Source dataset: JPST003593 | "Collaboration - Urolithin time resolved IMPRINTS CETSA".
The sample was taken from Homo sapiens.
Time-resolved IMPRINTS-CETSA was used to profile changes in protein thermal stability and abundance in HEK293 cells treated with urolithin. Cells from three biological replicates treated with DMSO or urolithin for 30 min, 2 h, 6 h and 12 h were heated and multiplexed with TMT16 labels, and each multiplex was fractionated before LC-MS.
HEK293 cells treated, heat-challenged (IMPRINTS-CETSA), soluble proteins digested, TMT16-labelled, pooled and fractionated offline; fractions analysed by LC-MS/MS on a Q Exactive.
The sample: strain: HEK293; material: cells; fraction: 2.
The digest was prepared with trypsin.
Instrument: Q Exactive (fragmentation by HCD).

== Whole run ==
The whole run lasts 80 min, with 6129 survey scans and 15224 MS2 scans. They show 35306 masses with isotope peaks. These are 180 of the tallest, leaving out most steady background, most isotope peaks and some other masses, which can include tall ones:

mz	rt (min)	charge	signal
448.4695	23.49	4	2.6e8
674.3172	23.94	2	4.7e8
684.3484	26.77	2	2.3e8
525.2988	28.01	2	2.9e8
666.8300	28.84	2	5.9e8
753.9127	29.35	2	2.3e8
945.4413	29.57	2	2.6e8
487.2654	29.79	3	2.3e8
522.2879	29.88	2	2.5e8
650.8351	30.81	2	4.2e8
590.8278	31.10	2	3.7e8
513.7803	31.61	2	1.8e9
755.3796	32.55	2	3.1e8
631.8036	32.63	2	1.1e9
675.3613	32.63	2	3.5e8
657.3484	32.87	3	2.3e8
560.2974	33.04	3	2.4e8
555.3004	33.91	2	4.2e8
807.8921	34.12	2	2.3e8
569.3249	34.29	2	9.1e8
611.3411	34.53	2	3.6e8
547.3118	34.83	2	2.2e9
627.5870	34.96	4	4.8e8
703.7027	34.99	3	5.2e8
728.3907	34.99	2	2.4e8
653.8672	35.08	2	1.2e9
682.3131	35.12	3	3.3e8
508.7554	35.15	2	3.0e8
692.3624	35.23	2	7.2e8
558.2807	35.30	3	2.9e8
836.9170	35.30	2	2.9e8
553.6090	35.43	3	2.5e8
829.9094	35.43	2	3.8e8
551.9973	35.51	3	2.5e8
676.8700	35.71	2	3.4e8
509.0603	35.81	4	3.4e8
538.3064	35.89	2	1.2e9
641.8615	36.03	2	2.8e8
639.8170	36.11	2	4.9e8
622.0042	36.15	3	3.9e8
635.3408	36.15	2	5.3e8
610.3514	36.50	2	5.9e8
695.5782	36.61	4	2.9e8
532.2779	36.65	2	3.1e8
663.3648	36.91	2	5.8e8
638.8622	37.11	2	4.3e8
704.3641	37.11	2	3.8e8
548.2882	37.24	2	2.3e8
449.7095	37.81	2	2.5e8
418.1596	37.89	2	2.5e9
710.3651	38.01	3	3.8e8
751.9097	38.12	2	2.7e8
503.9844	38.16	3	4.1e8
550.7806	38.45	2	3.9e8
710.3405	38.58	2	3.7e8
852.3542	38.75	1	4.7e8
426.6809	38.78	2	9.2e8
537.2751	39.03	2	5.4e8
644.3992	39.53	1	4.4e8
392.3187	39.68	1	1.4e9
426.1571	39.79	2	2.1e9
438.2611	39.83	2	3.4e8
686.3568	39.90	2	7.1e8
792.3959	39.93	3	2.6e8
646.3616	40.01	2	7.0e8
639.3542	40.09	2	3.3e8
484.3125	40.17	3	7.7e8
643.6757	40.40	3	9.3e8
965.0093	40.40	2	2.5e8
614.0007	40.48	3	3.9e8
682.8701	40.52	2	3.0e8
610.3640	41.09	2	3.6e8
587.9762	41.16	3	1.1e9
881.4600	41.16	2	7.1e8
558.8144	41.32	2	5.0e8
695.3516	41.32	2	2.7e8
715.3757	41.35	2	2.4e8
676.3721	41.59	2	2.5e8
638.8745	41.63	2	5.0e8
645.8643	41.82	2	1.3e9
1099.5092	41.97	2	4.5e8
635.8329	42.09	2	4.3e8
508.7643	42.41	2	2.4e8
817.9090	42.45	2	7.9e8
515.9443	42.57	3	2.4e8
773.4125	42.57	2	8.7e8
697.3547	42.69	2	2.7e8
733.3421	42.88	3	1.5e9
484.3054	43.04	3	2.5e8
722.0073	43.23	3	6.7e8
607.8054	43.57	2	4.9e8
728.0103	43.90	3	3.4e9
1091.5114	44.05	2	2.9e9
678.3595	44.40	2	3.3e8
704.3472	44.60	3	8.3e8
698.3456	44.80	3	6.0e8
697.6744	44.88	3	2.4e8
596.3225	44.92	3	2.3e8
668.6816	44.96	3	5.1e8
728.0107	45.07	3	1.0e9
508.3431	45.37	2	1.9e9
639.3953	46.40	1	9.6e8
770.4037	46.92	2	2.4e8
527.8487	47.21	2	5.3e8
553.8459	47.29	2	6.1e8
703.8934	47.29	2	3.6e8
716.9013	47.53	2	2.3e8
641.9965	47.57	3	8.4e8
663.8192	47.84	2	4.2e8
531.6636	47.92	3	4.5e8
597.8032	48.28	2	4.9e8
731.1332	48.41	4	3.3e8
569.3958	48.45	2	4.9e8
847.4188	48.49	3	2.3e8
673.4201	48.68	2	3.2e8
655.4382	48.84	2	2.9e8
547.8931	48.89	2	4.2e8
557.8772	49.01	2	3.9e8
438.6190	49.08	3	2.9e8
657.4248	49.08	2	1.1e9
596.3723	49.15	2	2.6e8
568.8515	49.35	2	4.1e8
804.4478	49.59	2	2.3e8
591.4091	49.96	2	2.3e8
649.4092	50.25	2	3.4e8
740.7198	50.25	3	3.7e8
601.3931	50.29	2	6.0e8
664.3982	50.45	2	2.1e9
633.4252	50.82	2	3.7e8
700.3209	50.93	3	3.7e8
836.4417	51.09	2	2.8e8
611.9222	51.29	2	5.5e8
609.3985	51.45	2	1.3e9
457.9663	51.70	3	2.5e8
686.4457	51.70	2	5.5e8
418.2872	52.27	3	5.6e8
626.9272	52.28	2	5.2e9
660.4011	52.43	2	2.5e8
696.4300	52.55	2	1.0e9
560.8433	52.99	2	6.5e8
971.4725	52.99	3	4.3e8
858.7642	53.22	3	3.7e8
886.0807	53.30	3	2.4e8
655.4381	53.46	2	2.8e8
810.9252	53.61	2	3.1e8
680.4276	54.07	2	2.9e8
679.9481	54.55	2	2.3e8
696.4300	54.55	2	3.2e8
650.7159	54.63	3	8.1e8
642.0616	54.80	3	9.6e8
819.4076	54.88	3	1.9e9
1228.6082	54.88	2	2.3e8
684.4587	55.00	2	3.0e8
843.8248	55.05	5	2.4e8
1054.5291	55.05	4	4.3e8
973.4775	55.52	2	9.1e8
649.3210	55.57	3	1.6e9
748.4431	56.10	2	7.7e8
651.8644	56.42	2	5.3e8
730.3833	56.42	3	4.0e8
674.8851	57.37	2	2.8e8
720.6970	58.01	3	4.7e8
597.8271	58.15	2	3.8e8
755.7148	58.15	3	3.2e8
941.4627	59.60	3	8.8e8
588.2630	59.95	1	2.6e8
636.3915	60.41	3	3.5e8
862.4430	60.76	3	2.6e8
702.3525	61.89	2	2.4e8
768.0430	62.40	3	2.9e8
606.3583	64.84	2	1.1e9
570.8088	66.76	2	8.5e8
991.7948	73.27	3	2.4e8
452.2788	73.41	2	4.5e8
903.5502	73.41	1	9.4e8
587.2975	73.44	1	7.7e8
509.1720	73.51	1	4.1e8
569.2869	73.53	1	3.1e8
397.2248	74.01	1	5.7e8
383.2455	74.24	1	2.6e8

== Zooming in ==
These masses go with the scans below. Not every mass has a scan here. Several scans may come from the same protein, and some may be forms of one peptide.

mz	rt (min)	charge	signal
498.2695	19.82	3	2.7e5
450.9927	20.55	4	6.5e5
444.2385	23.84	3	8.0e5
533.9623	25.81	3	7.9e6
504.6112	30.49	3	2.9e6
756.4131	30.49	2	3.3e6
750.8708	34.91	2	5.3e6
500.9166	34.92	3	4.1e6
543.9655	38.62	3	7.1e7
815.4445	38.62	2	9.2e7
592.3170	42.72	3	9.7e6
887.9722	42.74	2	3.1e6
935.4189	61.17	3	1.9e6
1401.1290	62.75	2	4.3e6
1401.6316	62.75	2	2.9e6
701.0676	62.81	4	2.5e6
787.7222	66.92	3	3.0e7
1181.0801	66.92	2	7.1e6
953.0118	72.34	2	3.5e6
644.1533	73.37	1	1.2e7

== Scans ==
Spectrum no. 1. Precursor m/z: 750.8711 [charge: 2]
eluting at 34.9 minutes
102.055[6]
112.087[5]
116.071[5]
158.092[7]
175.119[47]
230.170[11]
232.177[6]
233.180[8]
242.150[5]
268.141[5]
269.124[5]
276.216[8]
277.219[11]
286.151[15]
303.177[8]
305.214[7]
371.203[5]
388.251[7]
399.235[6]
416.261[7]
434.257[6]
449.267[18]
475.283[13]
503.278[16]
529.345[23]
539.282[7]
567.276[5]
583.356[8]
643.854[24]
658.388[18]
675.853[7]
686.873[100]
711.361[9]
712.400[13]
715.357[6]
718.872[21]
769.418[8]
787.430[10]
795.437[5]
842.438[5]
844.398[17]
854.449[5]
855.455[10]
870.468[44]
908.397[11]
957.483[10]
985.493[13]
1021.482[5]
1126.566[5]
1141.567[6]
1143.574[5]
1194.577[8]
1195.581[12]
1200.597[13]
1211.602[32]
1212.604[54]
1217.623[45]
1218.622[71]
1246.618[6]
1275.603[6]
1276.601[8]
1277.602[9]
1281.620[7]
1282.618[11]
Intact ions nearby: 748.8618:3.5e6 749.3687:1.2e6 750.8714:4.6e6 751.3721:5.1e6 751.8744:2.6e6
Matched peaks:
102.055	E immonium
112.087	R-NH3 immonium
158.092	y1-NH3
175.119	y1
286.151	y2-NH3
303.177	y2
305.214	whole tag
399.235	y3-NH3
416.261	y3
503.278	b2-CH4SO
529.345	y4
539.282	a2
567.276	b2
658.388	y5
718.872	prec-CH4SO^2
769.418	y6-H2O
787.430	y6
870.468	y7-CH4SO
908.397	b5-CH4SO
985.493	y8-CH4SO
1021.482	b6-CH4SO
Top hit: [+304.2071]-M[+15.9949]DM[+15.9949]EEIIQR 0.99
Protein: Polyadenylate-binding protein-interacting protein 1 (PAIP1, Q9H074)

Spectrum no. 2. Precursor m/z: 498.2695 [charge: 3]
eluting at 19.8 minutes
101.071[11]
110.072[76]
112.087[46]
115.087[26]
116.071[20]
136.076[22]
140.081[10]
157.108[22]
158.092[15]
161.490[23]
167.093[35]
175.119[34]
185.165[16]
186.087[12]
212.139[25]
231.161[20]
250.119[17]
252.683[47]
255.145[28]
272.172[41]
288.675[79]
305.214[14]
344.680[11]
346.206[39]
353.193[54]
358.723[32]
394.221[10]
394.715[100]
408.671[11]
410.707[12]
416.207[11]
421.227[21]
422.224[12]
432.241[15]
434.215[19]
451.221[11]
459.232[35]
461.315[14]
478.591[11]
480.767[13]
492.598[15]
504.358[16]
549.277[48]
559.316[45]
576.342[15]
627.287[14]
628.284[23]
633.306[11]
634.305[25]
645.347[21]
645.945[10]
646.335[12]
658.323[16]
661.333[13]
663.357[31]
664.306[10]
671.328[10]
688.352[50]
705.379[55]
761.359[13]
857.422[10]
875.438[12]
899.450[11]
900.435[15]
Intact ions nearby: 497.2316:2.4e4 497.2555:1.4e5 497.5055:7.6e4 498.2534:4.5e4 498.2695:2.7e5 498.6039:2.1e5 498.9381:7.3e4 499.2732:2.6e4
Matched peaks:
112.087	R-NH3 immonium
136.076	Y immonium
157.108	y1-H2O
158.092	y1-NH3
175.119	y1
231.161	b1^2
255.145	y2-NH3
272.172	y2
288.675	b2^2
305.214	whole tag
344.680	y5-NH3^2
353.193	y5^2
394.715	b4^2
410.707	y6^2
434.215	int NYR
459.232	y7^2
461.315	b1
492.598	prec-NH3^3
559.316	b2-NH3
576.342	b2
688.352	y5-NH3
705.379	y5
900.435	y7-NH3
Top hit: [+304.2071]-RDPN[+0.9840]NYRPR 0.99
Protein: ATP-binding cassette sub-family E member 1 (ABCE1, P61221)

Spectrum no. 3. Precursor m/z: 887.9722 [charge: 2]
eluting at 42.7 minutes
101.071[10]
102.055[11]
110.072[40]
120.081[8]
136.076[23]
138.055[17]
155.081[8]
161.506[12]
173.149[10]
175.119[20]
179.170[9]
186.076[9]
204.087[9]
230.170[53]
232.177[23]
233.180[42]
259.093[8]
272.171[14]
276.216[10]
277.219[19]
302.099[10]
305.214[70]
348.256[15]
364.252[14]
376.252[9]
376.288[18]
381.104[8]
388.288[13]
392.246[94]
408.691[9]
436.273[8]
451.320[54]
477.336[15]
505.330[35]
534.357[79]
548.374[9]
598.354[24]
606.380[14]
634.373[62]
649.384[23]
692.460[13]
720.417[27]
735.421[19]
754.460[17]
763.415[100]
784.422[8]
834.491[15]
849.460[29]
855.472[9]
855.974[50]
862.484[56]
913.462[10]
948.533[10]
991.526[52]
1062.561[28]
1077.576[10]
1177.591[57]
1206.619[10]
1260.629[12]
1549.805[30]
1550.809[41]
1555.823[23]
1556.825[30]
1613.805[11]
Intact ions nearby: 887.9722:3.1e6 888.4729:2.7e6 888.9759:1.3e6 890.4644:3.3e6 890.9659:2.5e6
Matched peaks:
102.055	E immonium
305.214	whole tag
364.252	a1
392.246	b1
451.320	y1
477.336	a2
505.330	b2
534.357	y2-CH4SO
598.354	y2
606.380	a3
634.373	b3
649.384	y3-CH4SO
720.417	y4-CH4SO
735.421	a4
763.415	b4
784.422	y4
834.491	a5
849.460	y5-CH4SO
855.974	prec-CH4SO^2
862.484	b5
913.462	y5
948.533	y6-CH4SO
991.526	b6
1062.561	b7
1077.576	y7-CH4SO
1177.591	b8
1206.619	y8-CH4SO
1260.629	b9-CH4SO
Top hit: [+304.2071]-SIEEVEADM[+15.9949]K[+304.2071] 0.99
Protein: Coiled-coil domain-containing protein 22 (CCDC22, O60826)

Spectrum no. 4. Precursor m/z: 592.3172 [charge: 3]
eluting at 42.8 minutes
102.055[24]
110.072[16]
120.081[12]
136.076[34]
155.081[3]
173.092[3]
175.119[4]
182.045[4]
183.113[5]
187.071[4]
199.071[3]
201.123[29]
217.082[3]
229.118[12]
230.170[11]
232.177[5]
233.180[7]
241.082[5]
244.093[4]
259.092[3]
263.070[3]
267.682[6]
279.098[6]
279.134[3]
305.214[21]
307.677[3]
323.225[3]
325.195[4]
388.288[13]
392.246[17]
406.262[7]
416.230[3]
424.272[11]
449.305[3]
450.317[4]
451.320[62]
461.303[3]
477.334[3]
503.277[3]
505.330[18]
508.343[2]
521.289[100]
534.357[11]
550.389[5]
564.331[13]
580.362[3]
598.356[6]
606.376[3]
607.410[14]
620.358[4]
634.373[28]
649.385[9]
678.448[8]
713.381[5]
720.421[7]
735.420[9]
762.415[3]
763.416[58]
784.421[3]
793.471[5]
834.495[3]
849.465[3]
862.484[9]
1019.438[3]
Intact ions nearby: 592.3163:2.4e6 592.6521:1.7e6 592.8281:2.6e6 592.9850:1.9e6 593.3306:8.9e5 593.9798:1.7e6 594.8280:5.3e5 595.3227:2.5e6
The same neutral mass as scan 3, in a different charge state and at about the same time. Shared peaks include that scan's b1, b2, b3, b4, b5, y1, y2 and y4.
Matched peaks:
102.055	E immonium
305.214	whole tag
392.246	b1
451.320	y1
477.334	a2
505.330	b2
534.357	y2-CH4SO
598.356	y2
606.376	a3
634.373	b3
649.385	y3-CH4SO
713.381	y3
720.421	y4-CH4SO
735.420	a4
763.416	b4
784.421	y4
834.495	a5
849.465	y5-CH4SO
862.484	b5
Top hit: [+304.2071]-SIEEVEADM[+15.9949]K[+304.2071] 0.99
Protein: Coiled-coil domain-containing protein 22 (CCDC22, O60826)

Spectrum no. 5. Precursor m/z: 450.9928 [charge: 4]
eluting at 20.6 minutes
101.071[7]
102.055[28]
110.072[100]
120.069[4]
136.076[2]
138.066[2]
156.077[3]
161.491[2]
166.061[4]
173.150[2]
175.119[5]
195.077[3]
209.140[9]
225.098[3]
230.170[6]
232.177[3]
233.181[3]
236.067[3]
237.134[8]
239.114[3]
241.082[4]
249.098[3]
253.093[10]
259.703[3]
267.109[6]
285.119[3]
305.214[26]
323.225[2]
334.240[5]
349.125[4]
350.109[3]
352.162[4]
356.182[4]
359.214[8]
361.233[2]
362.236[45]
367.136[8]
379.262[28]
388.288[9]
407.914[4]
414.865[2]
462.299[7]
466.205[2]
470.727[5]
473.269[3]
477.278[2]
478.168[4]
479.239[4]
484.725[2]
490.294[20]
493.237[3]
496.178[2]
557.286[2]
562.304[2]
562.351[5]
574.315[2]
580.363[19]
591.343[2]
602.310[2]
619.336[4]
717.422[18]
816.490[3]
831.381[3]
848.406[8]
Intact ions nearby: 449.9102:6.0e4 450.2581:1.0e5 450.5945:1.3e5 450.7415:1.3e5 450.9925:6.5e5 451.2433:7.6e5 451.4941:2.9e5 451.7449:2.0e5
Matched peaks:
101.071	Q immonium
102.055	E immonium
110.072	H immonium
209.140	int HV-CO
225.098	int DH-CO
237.134	int HV
239.114	int HE-CO
249.098	int HE-H2O
253.093	int DH
267.109	int HE
305.214	whole tag
334.240	a1
352.162	int DHV
359.214	y3^2
362.236	b1
367.136	int NDH
462.299	a2
466.205	int NDHV
473.269	b2-NH3
477.278	y5^2
484.725	b6-NH3^2
490.294	b2
493.237	b6^2
496.178	int ENDH
562.351	y2-H2O
580.363	y2
591.343	a3
602.310	b3-NH3
619.336	b3
717.422	y3
816.490	y4
831.381	b5-NH3
848.406	b5
Top hit: [+304.2071]-GQENDHVHEK[+304.2071] 0.99
Protein: Peptidyl-prolyl cis-trans isomerase G (PPIG, Q13427)

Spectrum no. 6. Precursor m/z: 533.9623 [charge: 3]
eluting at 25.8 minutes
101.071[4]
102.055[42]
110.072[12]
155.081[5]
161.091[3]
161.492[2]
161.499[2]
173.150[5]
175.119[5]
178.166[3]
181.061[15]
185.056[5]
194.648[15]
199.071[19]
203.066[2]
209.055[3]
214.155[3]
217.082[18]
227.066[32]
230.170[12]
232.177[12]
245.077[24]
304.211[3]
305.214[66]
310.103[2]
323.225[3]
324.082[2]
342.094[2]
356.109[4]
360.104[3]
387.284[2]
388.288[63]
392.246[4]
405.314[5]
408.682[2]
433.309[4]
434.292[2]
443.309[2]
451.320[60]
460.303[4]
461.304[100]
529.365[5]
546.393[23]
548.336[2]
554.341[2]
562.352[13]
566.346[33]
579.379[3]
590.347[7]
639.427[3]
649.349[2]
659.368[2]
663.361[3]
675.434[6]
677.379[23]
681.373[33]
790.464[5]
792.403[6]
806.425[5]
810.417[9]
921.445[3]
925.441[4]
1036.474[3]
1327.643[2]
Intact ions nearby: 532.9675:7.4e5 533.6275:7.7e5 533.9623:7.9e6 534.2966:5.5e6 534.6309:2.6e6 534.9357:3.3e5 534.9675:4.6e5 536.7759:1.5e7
Matched peaks:
102.055	E immonium
305.214	whole tag
342.094	int DED-H2O
360.104	int DED
433.309	y1-H2O
434.292	y1-NH3
451.320	y1
529.365	b2-NH3
546.393	b2
548.336	y2-H2O
566.346	y2
659.368	int K[+304.2071]ED-H2O
663.361	y3-H2O
675.434	b3
677.379	int K[+304.2071]ED
681.373	y3
790.464	b4
792.403	y4-H2O
806.425	int K[+304.2071]EDE
810.417	y4
925.441	y5
1036.474	y6-H2O
Top hit: IK[+304.2071]EDEDDK[+304.2071] 0.99
Protein: Endoplasmin (HSP90B1, P14625) (or a close relative)

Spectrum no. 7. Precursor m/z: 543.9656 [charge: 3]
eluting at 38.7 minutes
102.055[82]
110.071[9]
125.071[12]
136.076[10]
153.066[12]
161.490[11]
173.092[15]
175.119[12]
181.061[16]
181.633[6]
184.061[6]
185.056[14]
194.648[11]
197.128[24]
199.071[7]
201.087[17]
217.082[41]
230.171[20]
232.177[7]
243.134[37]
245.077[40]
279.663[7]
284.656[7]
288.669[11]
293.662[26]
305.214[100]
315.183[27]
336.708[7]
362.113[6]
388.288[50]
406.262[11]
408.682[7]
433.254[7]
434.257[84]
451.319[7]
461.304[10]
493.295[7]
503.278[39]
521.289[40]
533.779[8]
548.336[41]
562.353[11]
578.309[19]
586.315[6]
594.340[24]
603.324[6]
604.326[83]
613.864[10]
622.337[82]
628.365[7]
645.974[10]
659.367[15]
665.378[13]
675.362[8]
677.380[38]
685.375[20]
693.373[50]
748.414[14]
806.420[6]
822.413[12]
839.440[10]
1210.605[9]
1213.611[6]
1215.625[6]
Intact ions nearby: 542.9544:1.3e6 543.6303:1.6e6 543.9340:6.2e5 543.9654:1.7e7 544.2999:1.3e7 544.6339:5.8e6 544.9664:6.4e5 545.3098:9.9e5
Matched peaks:
102.055	E immonium
243.134	y2-H2O
305.214	whole tag
406.262	a1
434.257	b1
493.295	a2
503.278	b2-H2O
521.289	b2
594.340	a3
604.326	b3-H2O
622.337	b3
659.367	int EK[+304.2071]D-H2O
665.378	a4
675.362	b4-H2O
677.380	int EK[+304.2071]D
685.375	b7^2
693.373	b4
748.414	int AEK[+304.2071]D
806.420	int EK[+304.2071]DE
822.413	b5
Top hit: [+304.2071]-ESTAEK[+304.2071]DEL 0.98
Protein: Endoplasmin (HSP90B1, P14625) (or a close relative)

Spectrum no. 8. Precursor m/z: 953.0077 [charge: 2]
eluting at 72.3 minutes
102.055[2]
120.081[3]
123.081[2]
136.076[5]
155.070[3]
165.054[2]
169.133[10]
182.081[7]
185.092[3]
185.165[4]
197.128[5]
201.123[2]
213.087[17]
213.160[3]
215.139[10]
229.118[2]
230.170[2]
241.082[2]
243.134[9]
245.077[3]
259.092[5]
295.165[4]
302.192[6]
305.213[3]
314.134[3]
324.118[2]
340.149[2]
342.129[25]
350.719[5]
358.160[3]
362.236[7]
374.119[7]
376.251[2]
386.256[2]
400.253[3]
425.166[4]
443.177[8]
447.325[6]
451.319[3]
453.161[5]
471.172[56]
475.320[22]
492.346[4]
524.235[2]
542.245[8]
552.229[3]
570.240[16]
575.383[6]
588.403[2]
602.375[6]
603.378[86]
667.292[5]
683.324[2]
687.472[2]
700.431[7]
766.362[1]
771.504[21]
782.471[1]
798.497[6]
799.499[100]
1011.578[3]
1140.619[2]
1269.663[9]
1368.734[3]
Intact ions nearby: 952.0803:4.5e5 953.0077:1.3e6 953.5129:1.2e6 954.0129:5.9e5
Matched peaks:
102.055	E immonium
136.076	Y immonium
169.133	int PV-CO
182.081	y1
185.092	int PD-CO
185.165	int VI-CO
197.128	int PV
201.123	int EV-CO
213.087	int PD
213.160	int VI
215.139	int IE-CO
229.118	int EV
241.082	int EE-H2O
243.134	int IE
245.077	int DE
259.092	int EE
295.165	y2
305.213	whole tag
324.118	int PDE-H2O
340.149	int EEV-H2O
342.129	int PDE
358.160	int EEV
362.236	b1
374.119	int DEE
447.325	a2
471.172	int PDEE
475.320	b2
570.240	int PDEEV
575.383	a3
603.378	b3
667.292	int PVPDEE
683.324	int PDEEVI
700.431	b4
771.504	a5
782.471	b5-NH3
799.499	b5
1011.578	b7
1140.619	b8
1269.663	b9
1368.734	b10
Top hit: [+304.2071]-GLQPVPDEEVIELY 0.99
Protein: 5'-nucleotidase domain-containing protein 2 (NT5DC2, Q9H857)

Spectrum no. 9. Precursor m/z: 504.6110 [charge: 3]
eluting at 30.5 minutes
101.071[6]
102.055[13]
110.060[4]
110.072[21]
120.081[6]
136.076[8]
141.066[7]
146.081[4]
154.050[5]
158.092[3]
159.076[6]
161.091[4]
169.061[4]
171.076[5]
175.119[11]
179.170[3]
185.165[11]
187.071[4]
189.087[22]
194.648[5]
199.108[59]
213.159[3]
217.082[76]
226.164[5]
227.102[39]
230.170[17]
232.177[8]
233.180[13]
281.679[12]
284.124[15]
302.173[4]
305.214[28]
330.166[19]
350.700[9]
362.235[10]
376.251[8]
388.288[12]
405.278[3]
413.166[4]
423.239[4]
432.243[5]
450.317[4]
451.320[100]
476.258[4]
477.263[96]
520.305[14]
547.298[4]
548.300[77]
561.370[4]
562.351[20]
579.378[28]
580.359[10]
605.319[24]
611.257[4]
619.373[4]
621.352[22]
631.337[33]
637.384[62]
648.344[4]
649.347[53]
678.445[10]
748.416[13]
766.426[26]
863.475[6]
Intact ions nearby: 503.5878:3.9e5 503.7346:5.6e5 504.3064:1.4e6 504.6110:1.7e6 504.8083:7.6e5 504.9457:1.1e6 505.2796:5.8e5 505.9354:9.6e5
Matched peaks:
102.055	E immonium
159.076	int DA-CO
187.071	int DA
199.108	int TP
226.164	y1^2
227.102	int PE
281.679	y2-H2O^2
284.124	int PEG
305.214	whole tag
362.235	b1
413.166	int PEGE
423.239	y5-H2O^2
432.243	y5^2
451.320	y1
477.263	b2
520.305	a3
548.300	b3
562.351	y2-H2O
580.359	y2
619.373	y3-H2O
621.352	a4
631.337	b4-H2O
637.384	y3
649.347	b4
748.416	y4-H2O
766.426	y4
863.475	y5
Top hit: [+304.2071]-GDATPEGEK[+304.2071] 0.99
Protein: Hypoxia up-regulated protein 1 (HYOU1, Q9Y4L1)

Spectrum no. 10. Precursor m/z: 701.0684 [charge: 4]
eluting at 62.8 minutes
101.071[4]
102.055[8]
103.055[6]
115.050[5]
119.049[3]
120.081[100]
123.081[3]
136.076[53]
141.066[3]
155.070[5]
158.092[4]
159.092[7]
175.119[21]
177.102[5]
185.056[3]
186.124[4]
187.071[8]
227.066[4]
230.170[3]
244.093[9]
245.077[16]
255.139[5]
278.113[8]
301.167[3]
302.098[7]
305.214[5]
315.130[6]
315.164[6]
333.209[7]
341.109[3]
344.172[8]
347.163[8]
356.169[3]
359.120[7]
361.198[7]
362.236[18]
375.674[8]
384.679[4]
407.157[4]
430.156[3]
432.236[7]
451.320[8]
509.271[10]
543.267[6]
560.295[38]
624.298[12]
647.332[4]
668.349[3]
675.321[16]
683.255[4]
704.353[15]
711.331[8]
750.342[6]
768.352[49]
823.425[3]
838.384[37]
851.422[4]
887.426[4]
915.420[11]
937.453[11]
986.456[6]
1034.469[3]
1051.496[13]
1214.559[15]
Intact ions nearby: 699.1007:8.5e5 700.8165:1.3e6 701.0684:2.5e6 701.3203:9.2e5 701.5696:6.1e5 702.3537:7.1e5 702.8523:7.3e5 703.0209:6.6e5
Matched peaks:
101.071	Q immonium
102.055	E immonium
115.050	int GG
120.081	F immonium
136.076	Y immonium
158.092	y1-NH3
159.092	W immonium
175.119	y1
187.071	int GE
227.066	int ED-H2O
244.093	int DQ
245.077	int ED
278.113	int YN
302.098	int GED
305.214	whole tag
315.130	int DQA
344.172	y2-NH3
359.120	int GGED
361.198	y2
362.236	b1
407.157	int YDQ
432.236	y3
509.271	b2
543.267	y4-NH3
560.295	y4
624.298	b3
647.332	b4-CH4SO
675.321	y5
704.353	b5-CH4SO
711.331	b4
750.342	b5-H2O
768.352	b5
838.384	y6
851.422	b6-CH4SO
887.426	a6
915.420	b6
937.453	y7
986.456	b7
1034.469	y8-NH3
1051.496	y8
1214.559	y9
Top hit: [+304.2071]-GM[+15.9949]DSGFAGGEDEIYNVYDQAWR picked at isotope +1 0.99
Protein: SNW domain-containing protein 1 (SNW1, Q13573)

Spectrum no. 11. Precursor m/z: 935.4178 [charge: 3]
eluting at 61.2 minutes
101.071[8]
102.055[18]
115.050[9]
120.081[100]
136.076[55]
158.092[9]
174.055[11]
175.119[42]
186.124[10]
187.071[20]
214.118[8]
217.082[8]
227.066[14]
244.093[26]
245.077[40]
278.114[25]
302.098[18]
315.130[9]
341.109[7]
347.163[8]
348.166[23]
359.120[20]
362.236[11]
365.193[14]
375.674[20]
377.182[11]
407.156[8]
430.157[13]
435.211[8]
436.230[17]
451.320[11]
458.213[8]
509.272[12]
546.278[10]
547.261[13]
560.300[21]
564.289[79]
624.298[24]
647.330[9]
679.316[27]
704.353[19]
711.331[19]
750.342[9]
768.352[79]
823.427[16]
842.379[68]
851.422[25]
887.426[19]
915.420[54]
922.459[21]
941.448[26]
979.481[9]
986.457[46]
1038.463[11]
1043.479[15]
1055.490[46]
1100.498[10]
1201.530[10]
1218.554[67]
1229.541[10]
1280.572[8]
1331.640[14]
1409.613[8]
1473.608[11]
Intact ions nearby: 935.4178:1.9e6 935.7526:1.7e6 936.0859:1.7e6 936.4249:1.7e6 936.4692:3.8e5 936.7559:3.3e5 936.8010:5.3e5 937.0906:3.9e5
Matched peaks:
101.071	Q immonium
102.055	E immonium
115.050	int GG
120.081	F immonium
136.076	Y immonium
158.092	y1-NH3
175.119	y1
186.124	int NV-CO
187.071	int GE
214.118	int NV
217.082	int ED-CO
227.066	int ED-H2O
244.093	int DQ
245.077	int ED
278.114	int YN
302.098	int GED
315.130	int DQA
348.166	y2-NH3
359.120	int GGED
362.236	b1
365.193	y2
377.182	int YNV
407.156	int YDQ
436.230	y3
509.272	b2
546.278	y4-H2O
547.261	y4-NH3
560.300	b3-CH4SO
564.289	y4
624.298	b3
647.330	b4-CH4SO
679.316	y5
704.353	b5-CH4SO
711.331	b4
750.342	b5-H2O
768.352	b5
842.379	y6
851.422	b6-CH4SO
887.426	a6
915.420	b6
922.459	b7-CH4SO
941.448	y7
979.481	b8-CH4SO
986.457	b7
1038.463	y8-NH3
1043.479	b8
1055.490	y8
1100.498	b9
1201.530	y9-NH3
1218.554	y9
1229.541	b10
1280.572	b11-CH4SO
1331.640	y10
1409.613	b12-CH4SO
1473.608	b12
Top hit: [+304.2071]-GM[+15.9949]DSGFAGGEDEIYNVYDQAW[+3.9949]R 0.90
Protein: SNW domain-containing protein 1 (SNW1, Q13573)

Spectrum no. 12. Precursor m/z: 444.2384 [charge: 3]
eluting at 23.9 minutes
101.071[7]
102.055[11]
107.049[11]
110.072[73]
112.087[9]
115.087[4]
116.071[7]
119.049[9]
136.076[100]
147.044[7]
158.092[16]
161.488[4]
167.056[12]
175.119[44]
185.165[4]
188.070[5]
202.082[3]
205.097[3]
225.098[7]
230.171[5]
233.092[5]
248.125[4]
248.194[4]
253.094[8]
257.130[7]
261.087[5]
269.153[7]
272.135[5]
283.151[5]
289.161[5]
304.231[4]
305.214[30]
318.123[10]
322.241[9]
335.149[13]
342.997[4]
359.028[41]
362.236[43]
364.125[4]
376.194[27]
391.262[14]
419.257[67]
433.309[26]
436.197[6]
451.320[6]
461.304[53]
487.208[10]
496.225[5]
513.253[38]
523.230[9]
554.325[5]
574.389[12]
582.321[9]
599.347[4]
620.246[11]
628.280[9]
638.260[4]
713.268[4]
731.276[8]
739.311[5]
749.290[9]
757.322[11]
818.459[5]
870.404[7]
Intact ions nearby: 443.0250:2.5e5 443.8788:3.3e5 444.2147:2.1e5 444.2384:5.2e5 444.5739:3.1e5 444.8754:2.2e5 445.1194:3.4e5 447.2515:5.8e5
Matched peaks:
102.055	E immonium
110.072	H immonium
112.087	R-NH3 immonium
158.092	y1-NH3
175.119	y1
202.082	int SN
225.098	int HS
248.125	y4-H2O^2
253.094	int DH
257.130	y4^2
272.135	y2-NH3
289.161	y2
305.214	whole tag
362.236	b1
376.194	y3
433.309	a2
461.304	b2
496.225	y4-NH3
513.253	y4
574.389	b3
628.280	y5
739.311	y6-H2O
757.322	y6
818.459	b5
870.404	y7
Top hit: [+304.2071]-GVIEDHSNR 0.99
Protein: Endoplasmin (HSP90B1, P14625) (or a close relative)

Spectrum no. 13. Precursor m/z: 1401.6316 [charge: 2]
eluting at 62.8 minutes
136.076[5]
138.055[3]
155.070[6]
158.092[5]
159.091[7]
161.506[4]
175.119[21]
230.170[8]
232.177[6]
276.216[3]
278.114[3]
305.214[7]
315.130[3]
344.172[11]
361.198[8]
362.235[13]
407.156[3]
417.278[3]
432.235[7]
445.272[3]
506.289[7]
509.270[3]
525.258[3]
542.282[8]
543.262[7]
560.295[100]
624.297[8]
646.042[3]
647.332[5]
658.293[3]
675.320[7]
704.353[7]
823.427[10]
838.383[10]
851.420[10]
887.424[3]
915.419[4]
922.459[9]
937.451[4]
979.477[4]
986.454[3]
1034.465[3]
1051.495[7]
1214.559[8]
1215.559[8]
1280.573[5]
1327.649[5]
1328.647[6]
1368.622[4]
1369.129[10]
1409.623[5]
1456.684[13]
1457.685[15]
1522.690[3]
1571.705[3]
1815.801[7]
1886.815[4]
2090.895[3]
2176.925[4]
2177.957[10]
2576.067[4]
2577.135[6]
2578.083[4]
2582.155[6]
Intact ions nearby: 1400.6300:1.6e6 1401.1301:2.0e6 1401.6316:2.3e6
Matched peaks:
136.076	Y immonium
158.092	y1-NH3
159.091	W immonium
175.119	y1
278.114	int YN
305.214	whole tag
315.130	int DQA
344.172	y2-NH3
361.198	y2
362.235	b1
407.156	int YDQ
432.235	y3
445.272	b2-CH4SO
509.270	b2
542.282	y4-H2O
543.262	y4-NH3
560.295	y4
624.297	b3
647.332	b4-CH4SO
658.293	y5-NH3
675.320	y5
704.353	b5-CH4SO
838.383	y6
851.420	b6-CH4SO
887.424	a6
915.419	b6
922.459	b7-CH4SO
937.451	y7
979.477	b8-CH4SO
986.454	b7
1034.465	y8-NH3
1051.495	y8
1214.559	y9
1215.559	y9 13C
1280.573	b11-CH4SO
1327.649	y10
1328.647	y10 13C
1368.622	prec-CH4SO^2
1369.129	prec-CH4SO^2 13C
1456.684	y11
1457.685	y11 13C
1522.690	b13-CH4SO
1571.705	y12
Top hit: [+304.2071]-GM[+15.9949]DSGFAGGEDEIYNVYDQAWR picked at isotope +2 0.99
Protein: SNW domain-containing protein 1 (SNW1, Q13573)

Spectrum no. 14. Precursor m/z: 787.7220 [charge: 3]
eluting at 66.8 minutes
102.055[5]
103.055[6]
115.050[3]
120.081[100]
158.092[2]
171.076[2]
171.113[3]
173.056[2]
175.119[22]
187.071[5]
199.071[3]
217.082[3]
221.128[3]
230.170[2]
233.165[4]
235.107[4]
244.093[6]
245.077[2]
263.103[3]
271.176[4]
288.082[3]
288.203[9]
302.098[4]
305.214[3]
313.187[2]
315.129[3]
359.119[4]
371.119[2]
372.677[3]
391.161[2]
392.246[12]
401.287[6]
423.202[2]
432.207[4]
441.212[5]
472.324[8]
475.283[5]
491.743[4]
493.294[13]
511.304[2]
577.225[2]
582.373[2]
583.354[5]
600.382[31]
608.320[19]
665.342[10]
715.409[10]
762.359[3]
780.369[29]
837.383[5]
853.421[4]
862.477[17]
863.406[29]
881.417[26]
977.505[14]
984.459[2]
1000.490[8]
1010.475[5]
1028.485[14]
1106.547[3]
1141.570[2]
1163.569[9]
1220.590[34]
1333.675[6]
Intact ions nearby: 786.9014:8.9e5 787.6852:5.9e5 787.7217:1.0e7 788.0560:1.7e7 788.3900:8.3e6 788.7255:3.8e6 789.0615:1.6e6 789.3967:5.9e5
Matched peaks:
102.055	E immonium
115.050	int GG
120.081	F immonium
158.092	y1-NH3
171.113	int LG
173.056	int N[+0.9840]G
175.119	y1
187.071	int GE
199.071	int TN[+0.9840]-H2O
217.082	int TN[+0.9840]
235.107	int DF-CO
244.093	int DQ
245.077	int ED
263.103	int DF
271.176	y2-NH3
288.082	int N[+0.9840]GD
288.203	y2
302.098	int GED
305.214	whole tag
313.187	int QAL
315.129	int DQA
359.119	int GGED
391.161	int FDQ
392.246	b1
401.287	y3
472.324	y4
475.283	b2-H2O
493.294	b2
583.354	y5-NH3
600.382	y5
608.320	b3
665.342	b4
715.409	y6
762.359	b5-H2O
780.369	b5
853.421	a6
862.477	y7
863.406	b6-H2O
881.417	b6
977.505	y8
1000.490	a7
1010.475	b7-H2O
1028.485	b7
1106.547	y9
1141.570	b8
1163.569	y10
1220.590	y11
1333.675	y12
Top hit: [+304.2071]-STN[+0.9840]GDTFLGGEDFDQALLR 0.99
Protein: Stress-70 protein, mitochondrial (HSPA9, P38646)

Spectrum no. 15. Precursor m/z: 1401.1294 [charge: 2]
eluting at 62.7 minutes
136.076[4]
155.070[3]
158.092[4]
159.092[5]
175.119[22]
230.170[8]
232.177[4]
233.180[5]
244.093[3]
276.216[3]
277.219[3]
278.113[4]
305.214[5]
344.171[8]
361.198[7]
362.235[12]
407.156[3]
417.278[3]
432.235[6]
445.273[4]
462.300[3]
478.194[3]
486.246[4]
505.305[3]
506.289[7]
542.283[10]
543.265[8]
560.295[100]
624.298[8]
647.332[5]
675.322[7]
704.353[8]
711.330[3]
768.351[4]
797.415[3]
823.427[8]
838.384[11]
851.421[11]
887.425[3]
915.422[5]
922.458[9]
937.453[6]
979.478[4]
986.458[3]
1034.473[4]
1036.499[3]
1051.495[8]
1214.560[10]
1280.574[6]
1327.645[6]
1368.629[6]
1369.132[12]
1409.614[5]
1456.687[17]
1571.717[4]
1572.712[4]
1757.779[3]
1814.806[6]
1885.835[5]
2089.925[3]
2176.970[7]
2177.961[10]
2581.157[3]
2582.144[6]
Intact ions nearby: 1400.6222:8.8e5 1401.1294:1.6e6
Matched peaks:
136.076	Y immonium
158.092	y1-NH3
159.092	W immonium
175.119	y1
244.093	int DQ
278.113	int YN
305.214	whole tag
344.171	y2-NH3
361.198	y2
362.235	b1
407.156	int YDQ
432.235	y3
445.273	b2-CH4SO
478.194	int YDQA
542.283	y4-H2O
543.265	y4-NH3
560.295	y4
624.298	b3
647.332	b4-CH4SO
675.322	y5
704.353	b5-CH4SO
711.330	b4
768.351	b5
838.384	y6
851.421	b6-CH4SO
887.425	a6
915.422	b6
922.458	b7-CH4SO
937.453	y7
979.478	b8-CH4SO
986.458	b7
1034.473	y8-NH3
1036.499	b9-CH4SO
1051.495	y8
1214.560	y9
1280.574	b11-CH4SO
1327.645	y10
1368.629	prec-CH4SO^2
1369.132	prec-CH4SO^2 13C
1409.614	b12-CH4SO
1456.687	y11
1571.717	y12
1572.712	y12 13C
1757.779	y14
1814.806	y15
1885.835	y16
2089.925	y18
2176.970	y19
2177.961	y19 13C
Top hit: [+304.2071]-GM[+15.9949]DSGFAGGEDEIYNVYDQAWR picked at isotope +1 0.99
Protein: SNW domain-containing protein 1 (SNW1, Q13573)

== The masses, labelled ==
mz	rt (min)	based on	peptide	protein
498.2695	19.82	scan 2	[+304.2071]-RDPN[+0.9840]NYRPR	ABCE1
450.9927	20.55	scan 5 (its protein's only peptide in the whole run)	[+304.2071]-GQENDHVHEK[+304.2071]	PPIG (rests on one peptide)
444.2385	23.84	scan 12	[+304.2071]-GVIEDHSNR	HSP90B1 (or a close relative)
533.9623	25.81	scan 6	IK[+304.2071]EDEDDK[+304.2071]	HSP90B1 (or a close relative)
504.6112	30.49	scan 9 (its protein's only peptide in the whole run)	[+304.2071]-GDATPEGEK[+304.2071]	HYOU1 (rests on one peptide)
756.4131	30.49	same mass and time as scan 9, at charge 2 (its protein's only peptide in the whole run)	[+304.2071]-GDATPEGEK[+304.2071]	HYOU1 (rests on one peptide)
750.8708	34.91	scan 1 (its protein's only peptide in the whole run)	[+304.2071]-M[+15.9949]DM[+15.9949]EEIIQR	PAIP1 (rests on one peptide)
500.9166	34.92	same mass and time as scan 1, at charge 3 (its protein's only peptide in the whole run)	[+304.2071]-M[+15.9949]DM[+15.9949]EEIIQR	PAIP1 (rests on one peptide)
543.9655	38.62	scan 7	[+304.2071]-ESTAEK[+304.2071]DEL	HSP90B1 (or a close relative)
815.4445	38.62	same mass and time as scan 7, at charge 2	[+304.2071]-ESTAEK[+304.2071]DEL	HSP90B1 (or a close relative)
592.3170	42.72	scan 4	[+304.2071]-SIEEVEADM[+15.9949]K[+304.2071]	CCDC22
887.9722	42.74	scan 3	[+304.2071]-SIEEVEADM[+15.9949]K[+304.2071]	CCDC22
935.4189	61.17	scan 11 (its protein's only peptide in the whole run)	[+304.2071]-GM[+15.9949]DSGFAGGEDEIYNVYDQAW[+3.9949]R	SNW1 (rests on one peptide)
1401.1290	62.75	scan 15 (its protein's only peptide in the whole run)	[+304.2071]-GM[+15.9949]DSGFAGGEDEIYNVYDQAWR picked at isotope +1	SNW1 (rests on one peptide)
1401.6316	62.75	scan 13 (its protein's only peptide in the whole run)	[+304.2071]-GM[+15.9949]DSGFAGGEDEIYNVYDQAWR picked at isotope +2	SNW1 (rests on one peptide)
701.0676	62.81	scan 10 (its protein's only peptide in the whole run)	[+304.2071]-GM[+15.9949]DSGFAGGEDEIYNVYDQAWR picked at isotope +1	SNW1 (rests on one peptide)
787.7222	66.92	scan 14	[+304.2071]-STN[+0.9840]GDTFLGGEDFDQALLR	HSPA9
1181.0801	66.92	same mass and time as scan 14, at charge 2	[+304.2071]-STN[+0.9840]GDTFLGGEDFDQALLR	HSPA9
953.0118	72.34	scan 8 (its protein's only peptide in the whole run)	[+304.2071]-GLQPVPDEEVIELY	NT5DC2 (rests on one peptide)
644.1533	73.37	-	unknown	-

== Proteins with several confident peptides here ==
- Scans 6, 7 and 12: 3 peptides of Endoplasmin (HSP90B1, P14625). These scans cover residues 495-503, 701-708 and 795-803 of its 803 residues. Each could also come from a close relative.